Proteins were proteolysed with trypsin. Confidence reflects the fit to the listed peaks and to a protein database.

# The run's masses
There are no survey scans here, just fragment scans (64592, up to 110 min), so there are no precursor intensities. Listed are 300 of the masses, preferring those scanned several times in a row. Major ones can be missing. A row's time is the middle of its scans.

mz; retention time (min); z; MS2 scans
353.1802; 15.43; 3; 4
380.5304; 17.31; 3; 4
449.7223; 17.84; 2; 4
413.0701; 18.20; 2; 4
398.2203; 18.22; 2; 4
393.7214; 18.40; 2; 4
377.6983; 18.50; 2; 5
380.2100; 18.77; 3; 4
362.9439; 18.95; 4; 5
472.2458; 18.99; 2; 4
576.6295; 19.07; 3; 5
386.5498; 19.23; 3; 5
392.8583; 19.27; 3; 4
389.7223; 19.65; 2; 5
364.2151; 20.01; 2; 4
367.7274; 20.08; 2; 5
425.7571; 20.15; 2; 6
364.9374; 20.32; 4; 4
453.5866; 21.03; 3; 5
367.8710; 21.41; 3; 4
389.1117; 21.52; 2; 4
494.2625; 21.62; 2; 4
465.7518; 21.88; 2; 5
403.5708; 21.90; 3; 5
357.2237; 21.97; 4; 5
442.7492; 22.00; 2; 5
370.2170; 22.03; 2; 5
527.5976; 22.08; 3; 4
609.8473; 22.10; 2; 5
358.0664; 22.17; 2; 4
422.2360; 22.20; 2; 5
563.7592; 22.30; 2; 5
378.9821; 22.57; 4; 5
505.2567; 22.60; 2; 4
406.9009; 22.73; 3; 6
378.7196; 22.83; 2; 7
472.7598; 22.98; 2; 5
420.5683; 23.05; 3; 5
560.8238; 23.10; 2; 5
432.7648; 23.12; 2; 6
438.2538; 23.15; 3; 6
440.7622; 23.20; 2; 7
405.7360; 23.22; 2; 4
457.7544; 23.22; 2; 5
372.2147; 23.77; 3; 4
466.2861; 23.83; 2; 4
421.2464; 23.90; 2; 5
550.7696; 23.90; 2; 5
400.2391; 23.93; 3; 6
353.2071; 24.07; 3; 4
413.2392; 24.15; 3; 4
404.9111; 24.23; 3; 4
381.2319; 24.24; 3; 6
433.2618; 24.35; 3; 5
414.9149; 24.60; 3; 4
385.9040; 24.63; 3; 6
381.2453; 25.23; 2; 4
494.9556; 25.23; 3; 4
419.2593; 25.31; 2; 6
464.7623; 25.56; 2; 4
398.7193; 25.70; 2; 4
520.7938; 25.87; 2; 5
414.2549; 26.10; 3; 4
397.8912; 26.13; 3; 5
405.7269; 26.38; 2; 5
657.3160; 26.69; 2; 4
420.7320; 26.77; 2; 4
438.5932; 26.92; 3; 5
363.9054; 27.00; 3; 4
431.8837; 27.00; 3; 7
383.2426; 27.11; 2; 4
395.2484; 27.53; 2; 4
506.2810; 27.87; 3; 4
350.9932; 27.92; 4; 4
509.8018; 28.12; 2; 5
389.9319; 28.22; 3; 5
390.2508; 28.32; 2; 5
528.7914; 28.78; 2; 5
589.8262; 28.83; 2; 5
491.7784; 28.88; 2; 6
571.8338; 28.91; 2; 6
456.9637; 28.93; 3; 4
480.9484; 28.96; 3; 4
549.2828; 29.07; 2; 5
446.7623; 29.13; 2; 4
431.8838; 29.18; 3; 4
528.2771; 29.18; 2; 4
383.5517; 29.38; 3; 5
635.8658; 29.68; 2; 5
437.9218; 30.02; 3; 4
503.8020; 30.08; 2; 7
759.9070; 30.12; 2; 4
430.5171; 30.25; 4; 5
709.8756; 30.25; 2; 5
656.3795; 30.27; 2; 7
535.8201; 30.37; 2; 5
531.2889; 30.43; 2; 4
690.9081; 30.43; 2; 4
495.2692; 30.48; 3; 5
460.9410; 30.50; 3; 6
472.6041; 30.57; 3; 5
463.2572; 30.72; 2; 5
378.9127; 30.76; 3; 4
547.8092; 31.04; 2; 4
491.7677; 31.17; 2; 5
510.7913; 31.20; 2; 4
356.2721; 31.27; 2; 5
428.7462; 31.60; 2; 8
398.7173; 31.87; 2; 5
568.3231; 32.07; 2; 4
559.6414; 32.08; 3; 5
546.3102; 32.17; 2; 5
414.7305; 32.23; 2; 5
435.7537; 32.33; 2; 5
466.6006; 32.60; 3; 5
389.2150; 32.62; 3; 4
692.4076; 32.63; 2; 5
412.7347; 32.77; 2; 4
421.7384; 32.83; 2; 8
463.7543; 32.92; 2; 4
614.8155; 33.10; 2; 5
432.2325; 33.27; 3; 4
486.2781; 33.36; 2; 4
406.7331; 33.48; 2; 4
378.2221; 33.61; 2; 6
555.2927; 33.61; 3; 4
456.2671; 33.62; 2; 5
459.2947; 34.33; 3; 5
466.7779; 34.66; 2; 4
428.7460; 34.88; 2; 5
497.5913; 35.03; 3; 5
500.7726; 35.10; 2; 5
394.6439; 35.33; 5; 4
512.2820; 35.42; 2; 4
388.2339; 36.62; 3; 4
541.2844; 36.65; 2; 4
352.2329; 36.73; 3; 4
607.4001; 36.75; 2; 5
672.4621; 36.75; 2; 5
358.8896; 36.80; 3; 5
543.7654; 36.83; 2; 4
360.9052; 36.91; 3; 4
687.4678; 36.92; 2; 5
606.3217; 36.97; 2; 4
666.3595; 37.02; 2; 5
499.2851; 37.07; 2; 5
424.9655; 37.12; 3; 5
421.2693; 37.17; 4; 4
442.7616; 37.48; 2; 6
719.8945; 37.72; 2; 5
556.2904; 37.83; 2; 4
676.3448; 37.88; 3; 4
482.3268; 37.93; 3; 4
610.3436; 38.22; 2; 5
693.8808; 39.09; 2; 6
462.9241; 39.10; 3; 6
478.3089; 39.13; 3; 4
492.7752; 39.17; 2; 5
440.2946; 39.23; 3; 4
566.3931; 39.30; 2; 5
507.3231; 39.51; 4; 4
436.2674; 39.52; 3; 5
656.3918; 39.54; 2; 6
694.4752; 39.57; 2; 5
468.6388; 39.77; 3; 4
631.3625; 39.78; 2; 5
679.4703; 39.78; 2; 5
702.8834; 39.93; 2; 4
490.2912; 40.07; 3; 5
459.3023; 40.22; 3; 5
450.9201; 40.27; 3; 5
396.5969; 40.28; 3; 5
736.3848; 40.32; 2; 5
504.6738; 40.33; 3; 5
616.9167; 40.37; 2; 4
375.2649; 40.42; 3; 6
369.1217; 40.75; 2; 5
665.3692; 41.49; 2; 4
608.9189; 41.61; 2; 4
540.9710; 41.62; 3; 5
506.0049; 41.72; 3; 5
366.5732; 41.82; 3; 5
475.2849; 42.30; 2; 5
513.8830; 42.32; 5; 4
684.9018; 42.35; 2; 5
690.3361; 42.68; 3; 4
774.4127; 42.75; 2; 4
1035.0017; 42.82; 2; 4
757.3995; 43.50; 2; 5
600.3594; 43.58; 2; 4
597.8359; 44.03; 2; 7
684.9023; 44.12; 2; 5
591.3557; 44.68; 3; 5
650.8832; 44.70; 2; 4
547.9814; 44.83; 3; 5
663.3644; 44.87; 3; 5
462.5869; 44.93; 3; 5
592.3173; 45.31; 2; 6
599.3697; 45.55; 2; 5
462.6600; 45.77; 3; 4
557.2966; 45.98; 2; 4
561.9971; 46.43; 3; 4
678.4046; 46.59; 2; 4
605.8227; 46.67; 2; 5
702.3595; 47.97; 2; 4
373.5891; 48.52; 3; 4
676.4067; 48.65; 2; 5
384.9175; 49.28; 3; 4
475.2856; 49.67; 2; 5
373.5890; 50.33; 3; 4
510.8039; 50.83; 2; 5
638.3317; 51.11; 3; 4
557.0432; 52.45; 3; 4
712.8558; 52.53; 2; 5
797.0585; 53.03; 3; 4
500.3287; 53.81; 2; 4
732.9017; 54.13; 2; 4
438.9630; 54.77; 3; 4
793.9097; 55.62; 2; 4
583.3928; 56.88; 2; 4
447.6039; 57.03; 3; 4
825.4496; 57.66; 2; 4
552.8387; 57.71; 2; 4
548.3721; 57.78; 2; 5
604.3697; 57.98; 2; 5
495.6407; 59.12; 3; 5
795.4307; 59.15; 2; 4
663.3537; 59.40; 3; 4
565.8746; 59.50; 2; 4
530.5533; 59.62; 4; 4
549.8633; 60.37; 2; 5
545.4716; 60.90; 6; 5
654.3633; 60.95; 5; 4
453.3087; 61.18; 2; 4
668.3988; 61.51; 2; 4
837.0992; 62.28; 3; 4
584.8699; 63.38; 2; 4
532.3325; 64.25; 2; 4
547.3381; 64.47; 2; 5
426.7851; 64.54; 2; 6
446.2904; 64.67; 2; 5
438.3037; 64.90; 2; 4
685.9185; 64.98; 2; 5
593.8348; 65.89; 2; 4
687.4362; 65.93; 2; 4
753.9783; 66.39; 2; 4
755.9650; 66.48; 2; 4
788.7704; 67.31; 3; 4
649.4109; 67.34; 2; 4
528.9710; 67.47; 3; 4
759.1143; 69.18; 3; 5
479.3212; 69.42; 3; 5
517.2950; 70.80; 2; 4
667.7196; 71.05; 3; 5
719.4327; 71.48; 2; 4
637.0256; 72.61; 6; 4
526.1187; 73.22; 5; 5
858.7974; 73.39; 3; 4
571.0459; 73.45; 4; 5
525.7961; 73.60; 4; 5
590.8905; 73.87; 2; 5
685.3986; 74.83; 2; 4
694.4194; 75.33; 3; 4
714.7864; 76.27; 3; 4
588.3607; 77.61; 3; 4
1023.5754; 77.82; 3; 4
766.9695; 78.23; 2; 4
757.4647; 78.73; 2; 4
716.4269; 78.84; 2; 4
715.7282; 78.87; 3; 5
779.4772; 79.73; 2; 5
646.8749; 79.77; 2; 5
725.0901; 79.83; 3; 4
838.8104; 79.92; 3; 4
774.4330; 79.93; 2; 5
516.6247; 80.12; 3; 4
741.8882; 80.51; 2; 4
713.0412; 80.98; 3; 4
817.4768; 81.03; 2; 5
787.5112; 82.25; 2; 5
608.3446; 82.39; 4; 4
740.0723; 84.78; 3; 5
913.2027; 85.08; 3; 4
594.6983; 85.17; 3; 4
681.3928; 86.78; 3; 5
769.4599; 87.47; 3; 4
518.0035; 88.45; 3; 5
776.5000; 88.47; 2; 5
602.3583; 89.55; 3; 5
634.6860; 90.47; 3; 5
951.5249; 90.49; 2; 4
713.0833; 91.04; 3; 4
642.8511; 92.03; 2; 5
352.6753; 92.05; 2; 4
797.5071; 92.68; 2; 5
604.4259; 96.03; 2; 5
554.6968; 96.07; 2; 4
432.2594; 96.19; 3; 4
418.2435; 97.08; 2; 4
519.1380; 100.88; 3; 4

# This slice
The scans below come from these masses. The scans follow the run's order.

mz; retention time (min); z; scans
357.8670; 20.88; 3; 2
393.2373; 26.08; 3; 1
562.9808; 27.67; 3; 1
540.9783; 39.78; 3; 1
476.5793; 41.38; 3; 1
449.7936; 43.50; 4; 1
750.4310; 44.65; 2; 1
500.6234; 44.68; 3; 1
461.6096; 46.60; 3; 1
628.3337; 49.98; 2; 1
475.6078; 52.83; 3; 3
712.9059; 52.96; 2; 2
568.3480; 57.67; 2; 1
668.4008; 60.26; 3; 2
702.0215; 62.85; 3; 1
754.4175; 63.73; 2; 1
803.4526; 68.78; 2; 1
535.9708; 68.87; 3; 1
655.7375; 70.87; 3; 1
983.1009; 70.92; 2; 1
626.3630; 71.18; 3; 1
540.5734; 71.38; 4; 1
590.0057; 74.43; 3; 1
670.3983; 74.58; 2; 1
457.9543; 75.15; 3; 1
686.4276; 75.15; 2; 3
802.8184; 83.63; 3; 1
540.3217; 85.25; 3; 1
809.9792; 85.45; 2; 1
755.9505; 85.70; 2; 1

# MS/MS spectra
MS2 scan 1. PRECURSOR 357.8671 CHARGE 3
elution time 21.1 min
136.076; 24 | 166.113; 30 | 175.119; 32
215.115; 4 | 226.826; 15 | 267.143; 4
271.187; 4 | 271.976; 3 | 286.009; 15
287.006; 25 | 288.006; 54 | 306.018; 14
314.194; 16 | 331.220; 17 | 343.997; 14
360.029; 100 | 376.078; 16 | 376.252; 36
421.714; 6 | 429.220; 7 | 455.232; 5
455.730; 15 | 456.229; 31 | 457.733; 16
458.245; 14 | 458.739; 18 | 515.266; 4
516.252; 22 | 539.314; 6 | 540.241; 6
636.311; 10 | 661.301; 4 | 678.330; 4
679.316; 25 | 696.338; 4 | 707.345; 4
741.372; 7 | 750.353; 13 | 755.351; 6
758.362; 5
Fragment assignments: none
Interpretation: no confident match

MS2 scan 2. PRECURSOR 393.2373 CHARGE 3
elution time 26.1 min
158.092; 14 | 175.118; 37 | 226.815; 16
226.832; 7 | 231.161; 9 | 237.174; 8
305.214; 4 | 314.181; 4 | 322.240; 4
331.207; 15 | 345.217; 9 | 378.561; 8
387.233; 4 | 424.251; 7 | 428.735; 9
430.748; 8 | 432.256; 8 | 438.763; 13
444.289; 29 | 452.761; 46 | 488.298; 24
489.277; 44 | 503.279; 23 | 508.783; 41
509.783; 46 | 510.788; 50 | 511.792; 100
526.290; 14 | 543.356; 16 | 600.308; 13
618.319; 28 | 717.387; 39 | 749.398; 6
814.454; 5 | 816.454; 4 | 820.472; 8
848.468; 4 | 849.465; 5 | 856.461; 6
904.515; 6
Fragment assignments: b6(2+) 452.761, y5 489.277, y7 717.387, y1 175.118, y6 618.319, b2-NH3 543.356, y3 331.207, y1-NH3 158.092, y6-H2O 600.308, b3(2+) 345.217, b1(2+) 231.161, y4 432.256, b5(2+) 424.251, b6 904.515, y3-NH3 314.181, tag ion 305.214, precursor-H2O(3+) 387.233
Interpretation: (tmtpro)-RVEGTGVR (99%)

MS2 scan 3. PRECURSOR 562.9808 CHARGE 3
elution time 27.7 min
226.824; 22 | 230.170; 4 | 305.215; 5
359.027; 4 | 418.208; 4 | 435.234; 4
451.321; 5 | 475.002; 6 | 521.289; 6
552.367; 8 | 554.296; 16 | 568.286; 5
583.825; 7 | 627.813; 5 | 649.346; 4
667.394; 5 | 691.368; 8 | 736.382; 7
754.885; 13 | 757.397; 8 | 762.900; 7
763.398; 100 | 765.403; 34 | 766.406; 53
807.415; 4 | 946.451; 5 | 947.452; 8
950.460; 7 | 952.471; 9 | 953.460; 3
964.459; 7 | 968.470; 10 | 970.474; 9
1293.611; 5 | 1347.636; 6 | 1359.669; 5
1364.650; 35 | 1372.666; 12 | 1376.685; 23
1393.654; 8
Fragment assignments: y2 552.367, y9(2+) 583.825, b5 736.382, b2 521.289, y3 667.394, y1 451.321, tag ion 305.215, b9(2+) 568.286, b4 649.346, b6 807.415
Interpretation: (tmtpro)-SEAGSAGRDTK(tmtpro) (90%)

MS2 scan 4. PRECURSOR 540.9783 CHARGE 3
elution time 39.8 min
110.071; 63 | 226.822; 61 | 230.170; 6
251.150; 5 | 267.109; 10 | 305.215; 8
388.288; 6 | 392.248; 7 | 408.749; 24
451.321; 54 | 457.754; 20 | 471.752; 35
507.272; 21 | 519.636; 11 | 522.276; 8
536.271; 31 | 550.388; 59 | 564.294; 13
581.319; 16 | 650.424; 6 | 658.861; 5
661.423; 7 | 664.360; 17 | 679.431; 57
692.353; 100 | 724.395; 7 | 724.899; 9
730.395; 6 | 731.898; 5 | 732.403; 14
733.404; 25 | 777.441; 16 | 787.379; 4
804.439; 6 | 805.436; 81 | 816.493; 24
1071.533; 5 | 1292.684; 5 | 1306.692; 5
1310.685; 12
Fragment assignments: b4 692.353, b5 805.436, immonium H 110.071, y2 550.388, y3 679.431, y1 451.321, b6(2+) 471.752, b7(2+) 536.271, y4(2+) 408.749, y4 816.493, b2 507.272, a4 664.360, a5 777.441, b3 564.294, internal-HE 267.109, tag ion 305.215, y3-H2O 661.423, b1 392.248, internal-LH 251.150, b7 1071.533
Interpretation: (tmtpro)-SDGQLHEVK(tmtpro) (99%)

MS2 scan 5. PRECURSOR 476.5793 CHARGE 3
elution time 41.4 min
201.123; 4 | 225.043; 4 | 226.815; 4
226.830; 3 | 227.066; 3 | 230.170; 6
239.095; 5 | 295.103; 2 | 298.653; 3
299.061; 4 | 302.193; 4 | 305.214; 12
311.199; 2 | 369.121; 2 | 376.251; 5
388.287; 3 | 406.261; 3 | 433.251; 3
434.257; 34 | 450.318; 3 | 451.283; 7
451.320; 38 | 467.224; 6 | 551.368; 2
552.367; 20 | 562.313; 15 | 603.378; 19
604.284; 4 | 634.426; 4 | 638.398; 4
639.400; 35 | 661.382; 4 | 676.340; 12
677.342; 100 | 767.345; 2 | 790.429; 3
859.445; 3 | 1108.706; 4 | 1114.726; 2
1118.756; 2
Fragment assignments: b1 434.257, tag ion 305.214, y3 467.224, y4 604.284, b3 661.382, a1 406.261, y5 767.345
Interpretation: (tmtpro)-ELNYHYER (90%)

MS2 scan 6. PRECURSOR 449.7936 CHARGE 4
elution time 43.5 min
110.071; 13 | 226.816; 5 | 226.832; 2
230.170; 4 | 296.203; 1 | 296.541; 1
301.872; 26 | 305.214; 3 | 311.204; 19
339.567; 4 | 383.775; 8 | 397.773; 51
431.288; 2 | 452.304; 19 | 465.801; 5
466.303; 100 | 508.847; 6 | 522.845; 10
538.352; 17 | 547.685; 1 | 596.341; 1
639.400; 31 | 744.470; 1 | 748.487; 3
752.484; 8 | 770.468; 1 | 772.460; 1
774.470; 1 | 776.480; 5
Fragment assignments: b3(2+) 466.303, b2(2+) 397.773, y3 639.400, b3(3+) 311.204, y2 538.352, immonium H 110.071, b4(2+) 522.845, y4 752.484, tag ion 305.214
Interpretation: (tmtpro)-GK(tmtpro)HIITSK(tmtpro) (98%)

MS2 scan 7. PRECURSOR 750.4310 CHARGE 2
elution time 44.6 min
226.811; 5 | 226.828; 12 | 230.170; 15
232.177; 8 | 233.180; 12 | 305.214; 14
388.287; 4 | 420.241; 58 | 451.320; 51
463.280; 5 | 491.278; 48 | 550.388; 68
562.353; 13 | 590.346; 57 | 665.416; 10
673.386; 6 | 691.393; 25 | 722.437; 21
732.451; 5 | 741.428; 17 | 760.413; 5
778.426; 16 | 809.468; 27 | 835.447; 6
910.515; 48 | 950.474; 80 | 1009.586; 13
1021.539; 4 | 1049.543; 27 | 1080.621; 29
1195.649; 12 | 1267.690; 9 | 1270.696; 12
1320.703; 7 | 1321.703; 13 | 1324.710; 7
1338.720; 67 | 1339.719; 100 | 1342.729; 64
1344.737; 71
Fragment assignments: b7 950.474, y2 550.388, b1 420.241, b3 590.346, y1 451.320, y6 910.515, b2 491.278, y8 1080.621, y5 809.468, b8 1049.543, b4 691.393, y4 722.437, precursor-H2O(2+) 741.428, b5 778.426, tag ion 305.214, y7 1009.586, a3 562.353, y3 665.416, b6 835.447, b4-H2O 673.386, a2 463.280, b5-H2O 760.413
Interpretation: (tmtpro)-DAVTSGDVK(tmtpro) (99%)

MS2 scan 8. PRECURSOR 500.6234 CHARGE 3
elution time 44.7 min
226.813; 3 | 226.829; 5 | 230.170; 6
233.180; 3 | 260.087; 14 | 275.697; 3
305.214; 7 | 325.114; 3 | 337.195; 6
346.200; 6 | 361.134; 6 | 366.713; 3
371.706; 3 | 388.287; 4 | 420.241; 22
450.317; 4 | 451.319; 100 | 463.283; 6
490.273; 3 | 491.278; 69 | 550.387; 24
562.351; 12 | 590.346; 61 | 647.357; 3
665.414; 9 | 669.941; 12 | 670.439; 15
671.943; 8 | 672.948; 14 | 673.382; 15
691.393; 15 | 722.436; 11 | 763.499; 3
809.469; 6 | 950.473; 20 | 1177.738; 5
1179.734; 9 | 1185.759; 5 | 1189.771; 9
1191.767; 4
The same neutral mass as scan 7, at another charge and at about the same time. Recurring here: scan 7's b3, b4, b7, y1, y2, y3, y4 and y5.
Fragment assignments: y1 451.319, b2 491.278, b3 590.346, y2 550.387, b1 420.241, b7 950.473, b4 691.393, b4-H2O 673.382, internal-SGD 260.087, a3 562.351, y4 722.436, y3 665.414, tag ion 305.214, y5 809.469, internal-TSGD 361.134, a2 463.283, y2(2+) 275.697
Interpretation: (tmtpro)-DAVTSGDVK(tmtpro) (99%)

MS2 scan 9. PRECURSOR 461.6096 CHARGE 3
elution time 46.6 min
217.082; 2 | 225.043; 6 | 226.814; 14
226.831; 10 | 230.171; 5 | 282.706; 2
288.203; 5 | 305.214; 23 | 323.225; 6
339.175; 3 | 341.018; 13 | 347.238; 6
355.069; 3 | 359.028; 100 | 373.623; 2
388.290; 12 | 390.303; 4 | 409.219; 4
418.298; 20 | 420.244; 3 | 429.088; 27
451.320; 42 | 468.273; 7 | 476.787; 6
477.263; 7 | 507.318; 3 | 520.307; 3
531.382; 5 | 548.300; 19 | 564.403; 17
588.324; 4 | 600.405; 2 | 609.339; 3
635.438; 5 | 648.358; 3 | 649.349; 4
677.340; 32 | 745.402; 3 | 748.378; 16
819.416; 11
Fragment assignments: y1 451.320, b4 677.340, tag ion 305.214, b3 548.300, y2 564.403, b5 748.378, b6 819.416, b2 477.263, y3 635.438, a4 649.349, b1 420.244, a3 520.307, y2(2+) 282.706
Interpretation: (tmtpro)-DGAEAAIK(tmtpro) (99%)

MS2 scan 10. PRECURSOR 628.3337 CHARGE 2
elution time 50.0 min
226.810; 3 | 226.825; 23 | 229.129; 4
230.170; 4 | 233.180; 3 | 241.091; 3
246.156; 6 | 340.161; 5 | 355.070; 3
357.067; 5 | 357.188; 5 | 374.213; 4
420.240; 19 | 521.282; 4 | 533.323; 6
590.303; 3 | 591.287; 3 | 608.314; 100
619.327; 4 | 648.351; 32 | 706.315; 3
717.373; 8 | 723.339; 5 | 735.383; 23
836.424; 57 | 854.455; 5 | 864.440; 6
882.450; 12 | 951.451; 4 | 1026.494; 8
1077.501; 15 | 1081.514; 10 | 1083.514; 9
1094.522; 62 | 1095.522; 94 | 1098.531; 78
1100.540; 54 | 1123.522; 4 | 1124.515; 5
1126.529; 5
Fragment assignments: y5 608.314, y7 836.424, b3 648.351, b4 735.383, b1 420.240, b5 882.450, b4-H2O 717.373, y2 246.156, b2 533.323, b5-H2O 864.440, a5 854.455, y6 723.339, y3-NH3 357.188, y4 521.282, y2-NH3 229.129, precursor-H2O(2+) 619.327, y3 374.213, y5-NH3 591.287, y6-NH3 706.315, y5-H2O 590.303
Interpretation: (tmtpro)-DIDSFQAR (98%)

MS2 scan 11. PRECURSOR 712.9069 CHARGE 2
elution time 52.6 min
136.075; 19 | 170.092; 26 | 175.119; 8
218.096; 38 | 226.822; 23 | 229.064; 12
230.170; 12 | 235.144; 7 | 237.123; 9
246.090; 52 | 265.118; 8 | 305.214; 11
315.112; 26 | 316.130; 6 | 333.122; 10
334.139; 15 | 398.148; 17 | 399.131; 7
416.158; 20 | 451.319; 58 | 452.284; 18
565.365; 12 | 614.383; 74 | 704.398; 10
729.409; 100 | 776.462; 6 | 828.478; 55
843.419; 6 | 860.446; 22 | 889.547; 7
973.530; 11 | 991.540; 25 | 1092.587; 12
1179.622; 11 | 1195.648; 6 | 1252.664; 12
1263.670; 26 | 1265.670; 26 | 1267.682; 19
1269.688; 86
Fragment assignments: y7 860.446, b1 452.284, b2 565.365, tag ion 305.214, y8 973.530, precursor-NH3(2+) 704.398, y1 175.119, b5 889.547, b4 776.462, y7-NH3 843.419
Interpretation: (tmtpro)-FLPNLHSHR (90%)

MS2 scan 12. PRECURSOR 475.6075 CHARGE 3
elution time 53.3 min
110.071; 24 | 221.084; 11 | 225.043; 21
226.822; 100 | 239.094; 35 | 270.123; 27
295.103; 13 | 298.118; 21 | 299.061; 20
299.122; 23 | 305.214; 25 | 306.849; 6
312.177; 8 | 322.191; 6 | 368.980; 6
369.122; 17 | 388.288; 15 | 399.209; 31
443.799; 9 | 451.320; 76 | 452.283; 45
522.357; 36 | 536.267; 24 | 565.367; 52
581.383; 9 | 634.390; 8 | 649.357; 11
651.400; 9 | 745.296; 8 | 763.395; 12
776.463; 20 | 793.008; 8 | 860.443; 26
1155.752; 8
Same neutral mass as scan 11, in a different charge state. The peaks in common include that scan's b1, b2, b4 and y7.
Fragment assignments: b2 565.367, b1 452.283, y3 399.209, y7 860.443, tag ion 305.214, y4 536.267, immonium H 110.071, b4 776.463, y6 763.395, y5 649.357, y2 312.177
Interpretation: (tmtpro)-FLPNLHSHR (99%)

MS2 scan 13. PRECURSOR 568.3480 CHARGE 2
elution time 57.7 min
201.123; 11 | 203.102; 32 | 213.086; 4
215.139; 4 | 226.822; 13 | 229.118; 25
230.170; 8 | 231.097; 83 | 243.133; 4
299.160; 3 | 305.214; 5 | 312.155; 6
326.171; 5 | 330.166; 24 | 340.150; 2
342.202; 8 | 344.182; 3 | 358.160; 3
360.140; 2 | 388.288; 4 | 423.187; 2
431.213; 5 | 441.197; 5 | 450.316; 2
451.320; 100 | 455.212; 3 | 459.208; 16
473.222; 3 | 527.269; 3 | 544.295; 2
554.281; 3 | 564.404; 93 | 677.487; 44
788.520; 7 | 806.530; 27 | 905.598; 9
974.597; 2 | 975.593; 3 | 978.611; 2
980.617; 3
Fragment assignments: y1 451.320, y2 564.404, internal-EVL 342.202, tag ion 305.214, b3-H2O 326.171, b4-H2O 455.212, b5-H2O 554.281, b4 473.222, b3 344.182
Interpretation: (ac)-ITSEVLK(tmtpro) (65%) / anything else (35%)

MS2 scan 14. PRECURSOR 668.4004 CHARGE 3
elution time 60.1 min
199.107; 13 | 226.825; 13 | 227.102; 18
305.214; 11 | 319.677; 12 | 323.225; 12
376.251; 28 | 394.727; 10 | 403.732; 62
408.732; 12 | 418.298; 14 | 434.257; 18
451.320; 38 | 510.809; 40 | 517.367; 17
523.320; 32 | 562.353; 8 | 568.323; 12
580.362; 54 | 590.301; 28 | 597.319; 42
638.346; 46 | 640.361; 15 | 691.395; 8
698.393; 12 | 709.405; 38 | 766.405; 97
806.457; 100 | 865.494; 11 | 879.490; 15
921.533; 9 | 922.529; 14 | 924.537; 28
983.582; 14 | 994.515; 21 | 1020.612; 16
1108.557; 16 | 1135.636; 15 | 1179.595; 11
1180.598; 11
Fragment assignments: y1 451.320, b2 517.367, b6 1020.612, b1 418.298, tag ion 305.214
Interpretation: (tmtpro)-IVFEINRNYVK(tmtpro) (40%) / anything else (60%)

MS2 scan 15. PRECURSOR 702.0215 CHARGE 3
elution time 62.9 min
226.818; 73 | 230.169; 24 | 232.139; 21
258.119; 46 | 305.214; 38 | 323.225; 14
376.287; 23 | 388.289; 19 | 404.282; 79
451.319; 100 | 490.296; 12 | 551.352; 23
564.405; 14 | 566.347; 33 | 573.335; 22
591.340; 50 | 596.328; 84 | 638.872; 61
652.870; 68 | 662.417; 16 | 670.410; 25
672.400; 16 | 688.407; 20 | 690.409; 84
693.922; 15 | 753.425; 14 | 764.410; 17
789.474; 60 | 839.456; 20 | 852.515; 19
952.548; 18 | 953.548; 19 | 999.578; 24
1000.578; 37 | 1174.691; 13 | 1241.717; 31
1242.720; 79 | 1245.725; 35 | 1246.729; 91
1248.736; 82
Fragment assignments: y1 451.319, b4 690.409, b5 789.474, b3 591.340, tag ion 305.214, y2 566.347, b3-H2O 573.335, y4-CH4SO 764.410, b4-H2O 672.400, a4 662.417, b2 490.296
Interpretation: (tmtpro)-NATVVWDDADM(ox)DK(tmtpro) (99%)

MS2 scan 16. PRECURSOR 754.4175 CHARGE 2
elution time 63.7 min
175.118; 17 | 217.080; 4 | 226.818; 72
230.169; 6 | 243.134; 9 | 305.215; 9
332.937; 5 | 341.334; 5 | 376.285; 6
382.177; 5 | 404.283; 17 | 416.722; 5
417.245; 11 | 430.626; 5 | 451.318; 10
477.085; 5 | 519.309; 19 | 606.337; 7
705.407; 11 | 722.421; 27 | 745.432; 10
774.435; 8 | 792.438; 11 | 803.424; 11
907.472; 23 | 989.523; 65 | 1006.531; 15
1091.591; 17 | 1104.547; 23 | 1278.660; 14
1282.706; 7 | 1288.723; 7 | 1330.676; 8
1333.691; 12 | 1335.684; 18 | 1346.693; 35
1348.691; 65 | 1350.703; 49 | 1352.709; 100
Fragment assignments: y9 989.523, y10 1104.547, b2 519.309, b8 1091.591, y1 175.118, b1 404.283, b4 705.407, b5 792.438, y7 803.424, y3 417.245, tag ion 305.215, b5-H2O 774.435, b3 606.337, a1 376.285
Interpretation: (tmtpro)-VDSVSLGEIER (99%)

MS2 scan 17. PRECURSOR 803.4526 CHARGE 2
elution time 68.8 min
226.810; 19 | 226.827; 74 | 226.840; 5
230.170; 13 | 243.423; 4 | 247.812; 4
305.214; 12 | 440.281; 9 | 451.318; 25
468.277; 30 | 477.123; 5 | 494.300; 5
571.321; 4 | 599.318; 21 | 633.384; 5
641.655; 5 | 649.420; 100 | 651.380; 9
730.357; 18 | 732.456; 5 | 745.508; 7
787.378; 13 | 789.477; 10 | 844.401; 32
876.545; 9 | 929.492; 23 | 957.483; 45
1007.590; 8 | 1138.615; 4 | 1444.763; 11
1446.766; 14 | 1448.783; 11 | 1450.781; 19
Fragment assignments: y3 649.420, b6 957.483, b5 844.401, b1 468.277, y1 451.318, a6 929.492, b2 599.318, b3 730.357, b4 787.378, tag ion 305.214, a1 440.281, y6 876.545, y7 1007.590, y8 1138.615, a2 571.321
Interpretation: (tmtpro)-YMMGGIPTK(tmtpro) (99%)

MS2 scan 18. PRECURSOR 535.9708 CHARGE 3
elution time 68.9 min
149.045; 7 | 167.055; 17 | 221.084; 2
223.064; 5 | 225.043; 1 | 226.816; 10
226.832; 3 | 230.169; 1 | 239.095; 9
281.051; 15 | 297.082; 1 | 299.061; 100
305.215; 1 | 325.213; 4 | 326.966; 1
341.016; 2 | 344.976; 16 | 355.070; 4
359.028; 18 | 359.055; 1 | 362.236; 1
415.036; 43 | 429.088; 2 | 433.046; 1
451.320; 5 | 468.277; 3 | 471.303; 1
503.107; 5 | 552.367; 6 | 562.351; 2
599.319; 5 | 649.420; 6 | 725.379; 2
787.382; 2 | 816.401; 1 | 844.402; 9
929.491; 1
The same neutral mass as scan 17, at another charge and at about the same time. The peaks in common include scan 17's b1, b2, b4, b5, y1 and y3.
Fragment assignments: b5 844.402, y2 552.367, y3 649.420, y1 451.320, b2 599.319, y3(2+) 325.213, b1 468.277, b4 787.382, tag ion 305.215, a5 816.401
Interpretation: (tmtpro)-YMMGGIPTK(tmtpro) (90%)

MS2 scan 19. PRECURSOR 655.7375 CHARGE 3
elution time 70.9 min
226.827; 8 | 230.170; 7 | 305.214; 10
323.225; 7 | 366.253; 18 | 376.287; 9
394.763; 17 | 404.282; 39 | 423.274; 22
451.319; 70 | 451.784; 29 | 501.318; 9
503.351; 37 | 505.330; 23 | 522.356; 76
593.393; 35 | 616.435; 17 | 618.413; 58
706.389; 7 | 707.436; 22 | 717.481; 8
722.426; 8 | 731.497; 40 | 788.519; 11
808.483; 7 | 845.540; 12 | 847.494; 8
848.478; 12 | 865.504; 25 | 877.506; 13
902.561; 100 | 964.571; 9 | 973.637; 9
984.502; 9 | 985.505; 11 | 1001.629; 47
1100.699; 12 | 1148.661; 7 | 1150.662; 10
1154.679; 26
Fragment assignments: b7 902.561, y2 522.356, y1 451.319, b3 618.413, b8 1001.629, b4 731.497, b1 404.282, y3 593.393, y6 865.504, b2 505.330, y4 707.436, b6 845.540, y6-NH3 848.478, b9 1100.699, b5 788.519, tag ion 305.214, a8 973.637, y7 964.571, a1 376.287, y13-NH3(2+) 722.426, y6-H2O 847.494, y5 808.483
Interpretation: (tmtpro)-VTIIGGGVVGTNAAK(tmtpro) (99%)

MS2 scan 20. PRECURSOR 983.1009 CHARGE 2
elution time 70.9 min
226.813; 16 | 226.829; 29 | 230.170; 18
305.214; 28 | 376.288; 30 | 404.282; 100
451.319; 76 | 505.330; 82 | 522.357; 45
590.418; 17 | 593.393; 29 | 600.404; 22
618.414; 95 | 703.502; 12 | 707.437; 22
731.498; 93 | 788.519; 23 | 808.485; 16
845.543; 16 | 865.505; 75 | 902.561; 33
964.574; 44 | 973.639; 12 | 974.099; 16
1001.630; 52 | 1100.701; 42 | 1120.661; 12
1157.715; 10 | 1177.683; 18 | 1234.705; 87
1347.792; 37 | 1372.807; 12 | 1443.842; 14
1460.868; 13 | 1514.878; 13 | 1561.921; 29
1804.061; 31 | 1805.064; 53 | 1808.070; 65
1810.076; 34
Same neutral mass as scan 19, at another charge and at about the same time. Recurring here: that scan's b9, y1, y2, y3, y4, y5, y6 and y7.
Fragment assignments: b1 404.282, b3 618.414, b4 731.498, y11 1234.705, b2 505.330, y1 451.319, y6 865.505, b8 1001.630, y2 522.357, y7 964.574, b9 1100.701, y12 1347.792, b7 902.561, a1 376.288, y14 1561.921, y3 593.393, tag ion 305.214, b5 788.519, y4 707.437, b3-H2O 600.404, y10 1177.683, a3 590.418, y5 808.485, b6 845.543, precursor-H2O(2+) 974.099, b13 1443.842, y13 1460.868, b14 1514.878, a4 703.502, y9 1120.661, a8 973.639, b12 1372.807, b10 1157.715
Interpretation: (tmtpro)-VTIIGGGVVGTNAAK(tmtpro) (99%)

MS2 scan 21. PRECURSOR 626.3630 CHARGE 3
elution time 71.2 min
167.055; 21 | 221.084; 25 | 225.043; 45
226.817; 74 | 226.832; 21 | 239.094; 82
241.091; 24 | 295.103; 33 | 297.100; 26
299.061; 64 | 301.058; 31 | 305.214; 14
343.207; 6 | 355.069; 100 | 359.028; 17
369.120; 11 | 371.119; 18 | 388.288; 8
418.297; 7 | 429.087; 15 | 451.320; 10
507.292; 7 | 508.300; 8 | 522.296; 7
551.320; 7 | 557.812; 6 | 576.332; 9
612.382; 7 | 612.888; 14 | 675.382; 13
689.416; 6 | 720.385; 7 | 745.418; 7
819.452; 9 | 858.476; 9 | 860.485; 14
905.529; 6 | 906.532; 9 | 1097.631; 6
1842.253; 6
Fragment assignments: none
Interpretation: none found

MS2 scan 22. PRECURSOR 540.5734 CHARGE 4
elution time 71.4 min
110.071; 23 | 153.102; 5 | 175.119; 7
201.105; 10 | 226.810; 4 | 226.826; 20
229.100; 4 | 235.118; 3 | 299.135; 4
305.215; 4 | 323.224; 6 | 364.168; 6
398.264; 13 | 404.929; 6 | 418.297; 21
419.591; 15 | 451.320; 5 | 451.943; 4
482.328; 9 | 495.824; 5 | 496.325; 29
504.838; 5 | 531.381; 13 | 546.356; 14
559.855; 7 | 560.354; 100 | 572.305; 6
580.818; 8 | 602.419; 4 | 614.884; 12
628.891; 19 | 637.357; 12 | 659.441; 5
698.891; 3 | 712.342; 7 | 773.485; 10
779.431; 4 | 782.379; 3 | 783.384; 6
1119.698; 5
Fragment assignments: b1 418.297, b2 531.381, y10(2+) 637.357, b5 773.485, y9(2+) 580.818, y1 175.119, y9-NH3(2+) 572.305, b4 659.441, b3 602.419, tag ion 305.215, y13(2+) 779.431
Interpretation: (tmtpro)-IIAGNIINFSREPVRR (99%)

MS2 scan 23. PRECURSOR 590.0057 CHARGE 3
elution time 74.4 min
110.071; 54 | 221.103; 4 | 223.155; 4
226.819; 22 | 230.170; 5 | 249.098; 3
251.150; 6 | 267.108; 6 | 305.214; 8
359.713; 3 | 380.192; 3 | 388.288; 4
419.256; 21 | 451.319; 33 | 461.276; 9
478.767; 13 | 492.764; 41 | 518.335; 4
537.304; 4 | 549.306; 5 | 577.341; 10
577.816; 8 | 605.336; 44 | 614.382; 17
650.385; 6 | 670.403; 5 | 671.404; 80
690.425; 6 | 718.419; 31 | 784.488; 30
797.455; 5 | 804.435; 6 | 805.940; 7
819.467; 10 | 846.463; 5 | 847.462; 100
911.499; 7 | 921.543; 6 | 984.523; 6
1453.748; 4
Fragment assignments: b4 847.462, y3 671.404, immonium H 110.071, b2 605.336, b5(2+) 492.764, y1 451.319, b3 718.419, y4 784.488, b1 419.256, y2 614.382, a2 577.341, a4 819.467, y5(2+) 461.276, tag ion 305.214, b7(2+) 577.816, internal-EH 267.108, a3 690.425, y5 921.543, b5 984.523, internal-HL 251.150, b6(2+) 549.306, internal-HL-CO 223.155, internal-EH-H2O 249.098, internal-LEH 380.192
Interpretation: (tmtpro)-NWLEHLGYK(tmtpro) (99%)

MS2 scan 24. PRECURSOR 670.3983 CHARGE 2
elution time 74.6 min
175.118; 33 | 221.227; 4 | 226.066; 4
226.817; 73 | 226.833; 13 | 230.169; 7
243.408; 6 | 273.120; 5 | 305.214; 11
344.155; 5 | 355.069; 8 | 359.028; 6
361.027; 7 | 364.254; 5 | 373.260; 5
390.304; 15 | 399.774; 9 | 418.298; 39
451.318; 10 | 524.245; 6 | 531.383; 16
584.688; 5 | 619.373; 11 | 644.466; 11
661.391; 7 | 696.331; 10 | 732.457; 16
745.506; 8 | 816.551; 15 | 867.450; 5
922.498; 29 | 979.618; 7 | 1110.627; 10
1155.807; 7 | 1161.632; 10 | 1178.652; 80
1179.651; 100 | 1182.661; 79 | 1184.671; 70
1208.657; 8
Fragment assignments: b1 418.298, y1 175.118, y8 922.498, b2 531.383, b5 816.551, a1 390.304, tag ion 305.214, b3 644.466, y6 696.331, b6 979.618, precursor-H2O(2+) 661.391, y4 524.245, y2-NH3 273.120, y3-NH3 344.155
Interpretation: (tmtpro)-ILLTAYADR (99%)

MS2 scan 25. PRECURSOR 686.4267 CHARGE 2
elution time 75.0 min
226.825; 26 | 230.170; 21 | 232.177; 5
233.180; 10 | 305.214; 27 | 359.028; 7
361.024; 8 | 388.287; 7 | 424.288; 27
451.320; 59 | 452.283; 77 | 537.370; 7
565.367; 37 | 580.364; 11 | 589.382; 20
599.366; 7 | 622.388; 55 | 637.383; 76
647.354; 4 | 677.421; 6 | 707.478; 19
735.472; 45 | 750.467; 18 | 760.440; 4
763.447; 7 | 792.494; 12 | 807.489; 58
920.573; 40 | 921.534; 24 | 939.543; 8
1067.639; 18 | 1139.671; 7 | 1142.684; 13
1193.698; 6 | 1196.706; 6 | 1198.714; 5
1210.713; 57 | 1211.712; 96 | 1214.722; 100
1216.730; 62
Fragment assignments: b1 452.283, y3 637.383, y1 451.320, y5 807.489, b3 622.388, b4 735.472, y6 920.573, b2 565.367, a1 424.288, tag ion 305.214, b6 921.534, a4 707.478, y4 750.467, b5 792.494, y2 580.364, a2 537.370, precursor-H2O(2+) 677.421
Interpretation: (tmtpro)-FLGIGEK(tmtpro) (99%)

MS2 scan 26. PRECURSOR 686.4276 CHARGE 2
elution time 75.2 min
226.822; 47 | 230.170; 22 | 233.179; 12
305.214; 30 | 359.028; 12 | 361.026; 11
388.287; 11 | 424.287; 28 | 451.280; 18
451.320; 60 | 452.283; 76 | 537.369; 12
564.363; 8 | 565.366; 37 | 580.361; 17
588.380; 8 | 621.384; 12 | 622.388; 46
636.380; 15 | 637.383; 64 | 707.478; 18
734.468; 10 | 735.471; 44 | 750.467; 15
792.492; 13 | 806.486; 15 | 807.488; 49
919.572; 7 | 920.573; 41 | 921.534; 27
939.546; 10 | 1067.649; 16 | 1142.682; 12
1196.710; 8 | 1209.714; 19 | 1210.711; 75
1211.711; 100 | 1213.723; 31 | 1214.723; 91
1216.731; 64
The same precursor as scan 25 and at about the same time. Shared peaks include scan 25's b5, b6, y1, y2, y3, y4, y5 and y6.
Fragment assignments: b1 452.283, y3 637.383, y1 451.320, y5 807.488, b3 622.388, b4 735.471, y6 920.573, b2 565.366, tag ion 305.214, a1 424.287, b6 921.534, a4 707.478, y2 580.361, y4 750.467, b5 792.492, a2 537.369
Interpretation: (tmtpro)-FLGIGEK(tmtpro) (99%)

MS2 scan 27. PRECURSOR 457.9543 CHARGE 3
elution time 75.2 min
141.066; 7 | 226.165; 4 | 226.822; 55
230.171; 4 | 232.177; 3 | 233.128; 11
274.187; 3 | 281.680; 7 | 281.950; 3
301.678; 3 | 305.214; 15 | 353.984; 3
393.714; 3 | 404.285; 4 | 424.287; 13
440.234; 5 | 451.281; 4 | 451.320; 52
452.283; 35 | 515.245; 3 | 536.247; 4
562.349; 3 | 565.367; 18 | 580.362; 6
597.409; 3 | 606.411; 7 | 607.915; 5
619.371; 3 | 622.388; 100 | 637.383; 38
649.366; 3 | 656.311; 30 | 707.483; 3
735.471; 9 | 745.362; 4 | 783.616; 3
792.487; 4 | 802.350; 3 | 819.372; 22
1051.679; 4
Same neutral mass as scan 26, in a different charge state and at about the same time. Recurring here: that scan's b1, b2, b3, b4, b5, y1, y2 and y3.
Fragment assignments: b3 622.388, y1 451.320, y3 637.383, b1 452.283, b2 565.367, tag ion 305.214, a1 424.287, b4 735.471, y2-H2O(2+) 281.680, y2 580.362, b5 792.487, y1(2+) 226.165, y3-H2O 619.371, y2-H2O 562.349
Interpretation: (tmtpro)-FLGIGEK(tmtpro) (98%)

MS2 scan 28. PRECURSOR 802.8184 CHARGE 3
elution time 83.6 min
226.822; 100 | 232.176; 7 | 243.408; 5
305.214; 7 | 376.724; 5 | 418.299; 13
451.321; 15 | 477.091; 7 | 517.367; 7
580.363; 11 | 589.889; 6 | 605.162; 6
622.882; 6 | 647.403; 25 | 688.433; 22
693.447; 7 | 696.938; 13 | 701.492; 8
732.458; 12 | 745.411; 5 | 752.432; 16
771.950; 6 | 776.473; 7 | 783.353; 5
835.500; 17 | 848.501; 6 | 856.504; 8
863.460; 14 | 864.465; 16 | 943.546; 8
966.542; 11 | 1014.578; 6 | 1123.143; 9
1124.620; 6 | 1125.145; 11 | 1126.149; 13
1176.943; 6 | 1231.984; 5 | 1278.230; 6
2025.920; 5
Fragment assignments: b6(2+) 647.403, b7-NH3(2+) 688.433, y1 451.321, b1 418.299, b7(2+) 696.938, b8(2+) 732.458, y2 580.363, y4 856.504, y5 943.546, tag ion 305.214, y3 693.447, b10-H2O(2+) 848.501, b5(2+) 589.889, y6 1014.578
Interpretation: (tmtpro)-LK(tmtpro)TVQDVASYLEK(tmtpro) (99%)

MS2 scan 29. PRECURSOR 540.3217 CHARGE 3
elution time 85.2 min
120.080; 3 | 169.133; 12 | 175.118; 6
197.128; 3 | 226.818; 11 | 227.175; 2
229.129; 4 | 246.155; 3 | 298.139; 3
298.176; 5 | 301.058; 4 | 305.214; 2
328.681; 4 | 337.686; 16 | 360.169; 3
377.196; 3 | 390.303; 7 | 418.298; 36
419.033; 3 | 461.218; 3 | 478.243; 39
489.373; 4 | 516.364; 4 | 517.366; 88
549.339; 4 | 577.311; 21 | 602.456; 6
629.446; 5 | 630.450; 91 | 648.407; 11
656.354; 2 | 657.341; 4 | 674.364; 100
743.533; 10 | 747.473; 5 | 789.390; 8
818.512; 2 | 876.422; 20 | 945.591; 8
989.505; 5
Fragment assignments: y6 674.364, b3 630.450, b2 517.366, y4 478.243, b1 418.298, y5 577.311, y8 876.422, y6(2+) 337.686, internal-PV-CO 169.133, b4 743.533, y7 789.390, b6 945.591, a1 390.303, a3 602.456, y1 175.118, internal-PVT 298.176, y9 989.505, a2 489.373, y6-NH3 657.341, y6-H2O(2+) 328.681, y2-NH3 229.129, internal-PV 197.128, y3 377.196, y3-NH3 360.169, y4-NH3 461.218, y2 246.155, tag ion 305.214, internal-LL 227.175, y6-H2O 656.354
Interpretation: (tmtpro)-LVLLSDPVTMAR (99%)

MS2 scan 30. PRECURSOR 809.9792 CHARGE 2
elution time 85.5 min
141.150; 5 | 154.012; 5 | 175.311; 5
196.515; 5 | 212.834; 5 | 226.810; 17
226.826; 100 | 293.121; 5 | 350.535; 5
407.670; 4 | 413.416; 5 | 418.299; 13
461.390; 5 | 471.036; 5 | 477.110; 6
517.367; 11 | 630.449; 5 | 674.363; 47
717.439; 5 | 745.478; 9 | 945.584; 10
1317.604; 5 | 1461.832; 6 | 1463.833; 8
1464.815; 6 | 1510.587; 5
The same neutral mass as scan 29, in a different charge state and at about the same time. Recurring here: scan 29's b1, b2, b3, b6 and y6.
Fragment assignments: y6 674.363, b1 418.299, b2 517.367, b6 945.584, b3 630.449
Interpretation: (tmtpro)-LVLLSDPVTMAR (90%)

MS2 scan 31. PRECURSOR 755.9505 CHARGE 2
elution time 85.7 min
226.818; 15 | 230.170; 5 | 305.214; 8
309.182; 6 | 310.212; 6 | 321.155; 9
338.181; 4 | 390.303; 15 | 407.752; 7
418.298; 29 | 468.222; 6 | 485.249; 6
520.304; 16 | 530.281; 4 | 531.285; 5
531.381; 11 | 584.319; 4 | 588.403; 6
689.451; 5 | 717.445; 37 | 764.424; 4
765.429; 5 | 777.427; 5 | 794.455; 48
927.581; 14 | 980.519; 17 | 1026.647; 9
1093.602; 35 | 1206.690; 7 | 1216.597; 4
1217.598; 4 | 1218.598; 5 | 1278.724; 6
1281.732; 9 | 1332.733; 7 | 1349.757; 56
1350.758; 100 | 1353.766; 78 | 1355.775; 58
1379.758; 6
Fragment assignments: y6 794.455, b4 717.445, y9 1093.602, b1 418.298, y8 980.519, a1 390.303, b6 927.581, b2 531.381, b7 1026.647, y2-NH3 321.155, tag ion 305.214, y3-NH3 468.222, b3 588.403, internal-PIV 310.212, y3 485.249, y6-NH3 777.427, a4 689.451, y4 584.319, y2 338.181
Interpretation: (tmtpro)-ILGEPIVFYR (99%)

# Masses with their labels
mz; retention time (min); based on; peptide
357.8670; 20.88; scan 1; unlabelled
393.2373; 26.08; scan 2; (tmtpro)-RVEGTGVR
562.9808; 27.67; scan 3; (tmtpro)-SEAGSAGRDTK(tmtpro)
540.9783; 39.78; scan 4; (tmtpro)-SDGQLHEVK(tmtpro)
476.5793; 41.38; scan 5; (tmtpro)-ELNYHYER
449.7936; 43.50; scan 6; (tmtpro)-GK(tmtpro)HIITSK(tmtpro)
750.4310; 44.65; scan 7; (tmtpro)-DAVTSGDVK(tmtpro)
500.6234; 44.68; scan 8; (tmtpro)-DAVTSGDVK(tmtpro)
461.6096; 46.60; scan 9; (tmtpro)-DGAEAAIK(tmtpro)
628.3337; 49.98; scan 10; (tmtpro)-DIDSFQAR
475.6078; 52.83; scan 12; (tmtpro)-FLPNLHSHR
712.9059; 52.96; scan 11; (tmtpro)-FLPNLHSHR
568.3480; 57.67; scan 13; (ac)-ITSEVLK(tmtpro) (uncertain)
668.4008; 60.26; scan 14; (tmtpro)-IVFEINRNYVK(tmtpro) (only a guess)
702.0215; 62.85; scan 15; (tmtpro)-NATVVWDDADM(ox)DK(tmtpro)
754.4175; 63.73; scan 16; (tmtpro)-VDSVSLGEIER
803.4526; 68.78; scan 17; (tmtpro)-YMMGGIPTK(tmtpro)
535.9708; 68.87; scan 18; (tmtpro)-YMMGGIPTK(tmtpro)
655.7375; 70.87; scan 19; (tmtpro)-VTIIGGGVVGTNAAK(tmtpro)
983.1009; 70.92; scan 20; (tmtpro)-VTIIGGGVVGTNAAK(tmtpro)
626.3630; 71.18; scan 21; unlabelled
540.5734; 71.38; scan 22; (tmtpro)-IIAGNIINFSREPVRR
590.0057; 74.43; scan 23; (tmtpro)-NWLEHLGYK(tmtpro)
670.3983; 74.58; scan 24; (tmtpro)-ILLTAYADR
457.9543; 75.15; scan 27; (tmtpro)-FLGIGEK(tmtpro)
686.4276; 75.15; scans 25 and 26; (tmtpro)-FLGIGEK(tmtpro)
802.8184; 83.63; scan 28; (tmtpro)-LK(tmtpro)TVQDVASYLEK(tmtpro)
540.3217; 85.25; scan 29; (tmtpro)-LVLLSDPVTMAR
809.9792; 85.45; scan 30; (tmtpro)-LVLLSDPVTMAR
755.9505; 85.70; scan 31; (tmtpro)-ILGEPIVFYR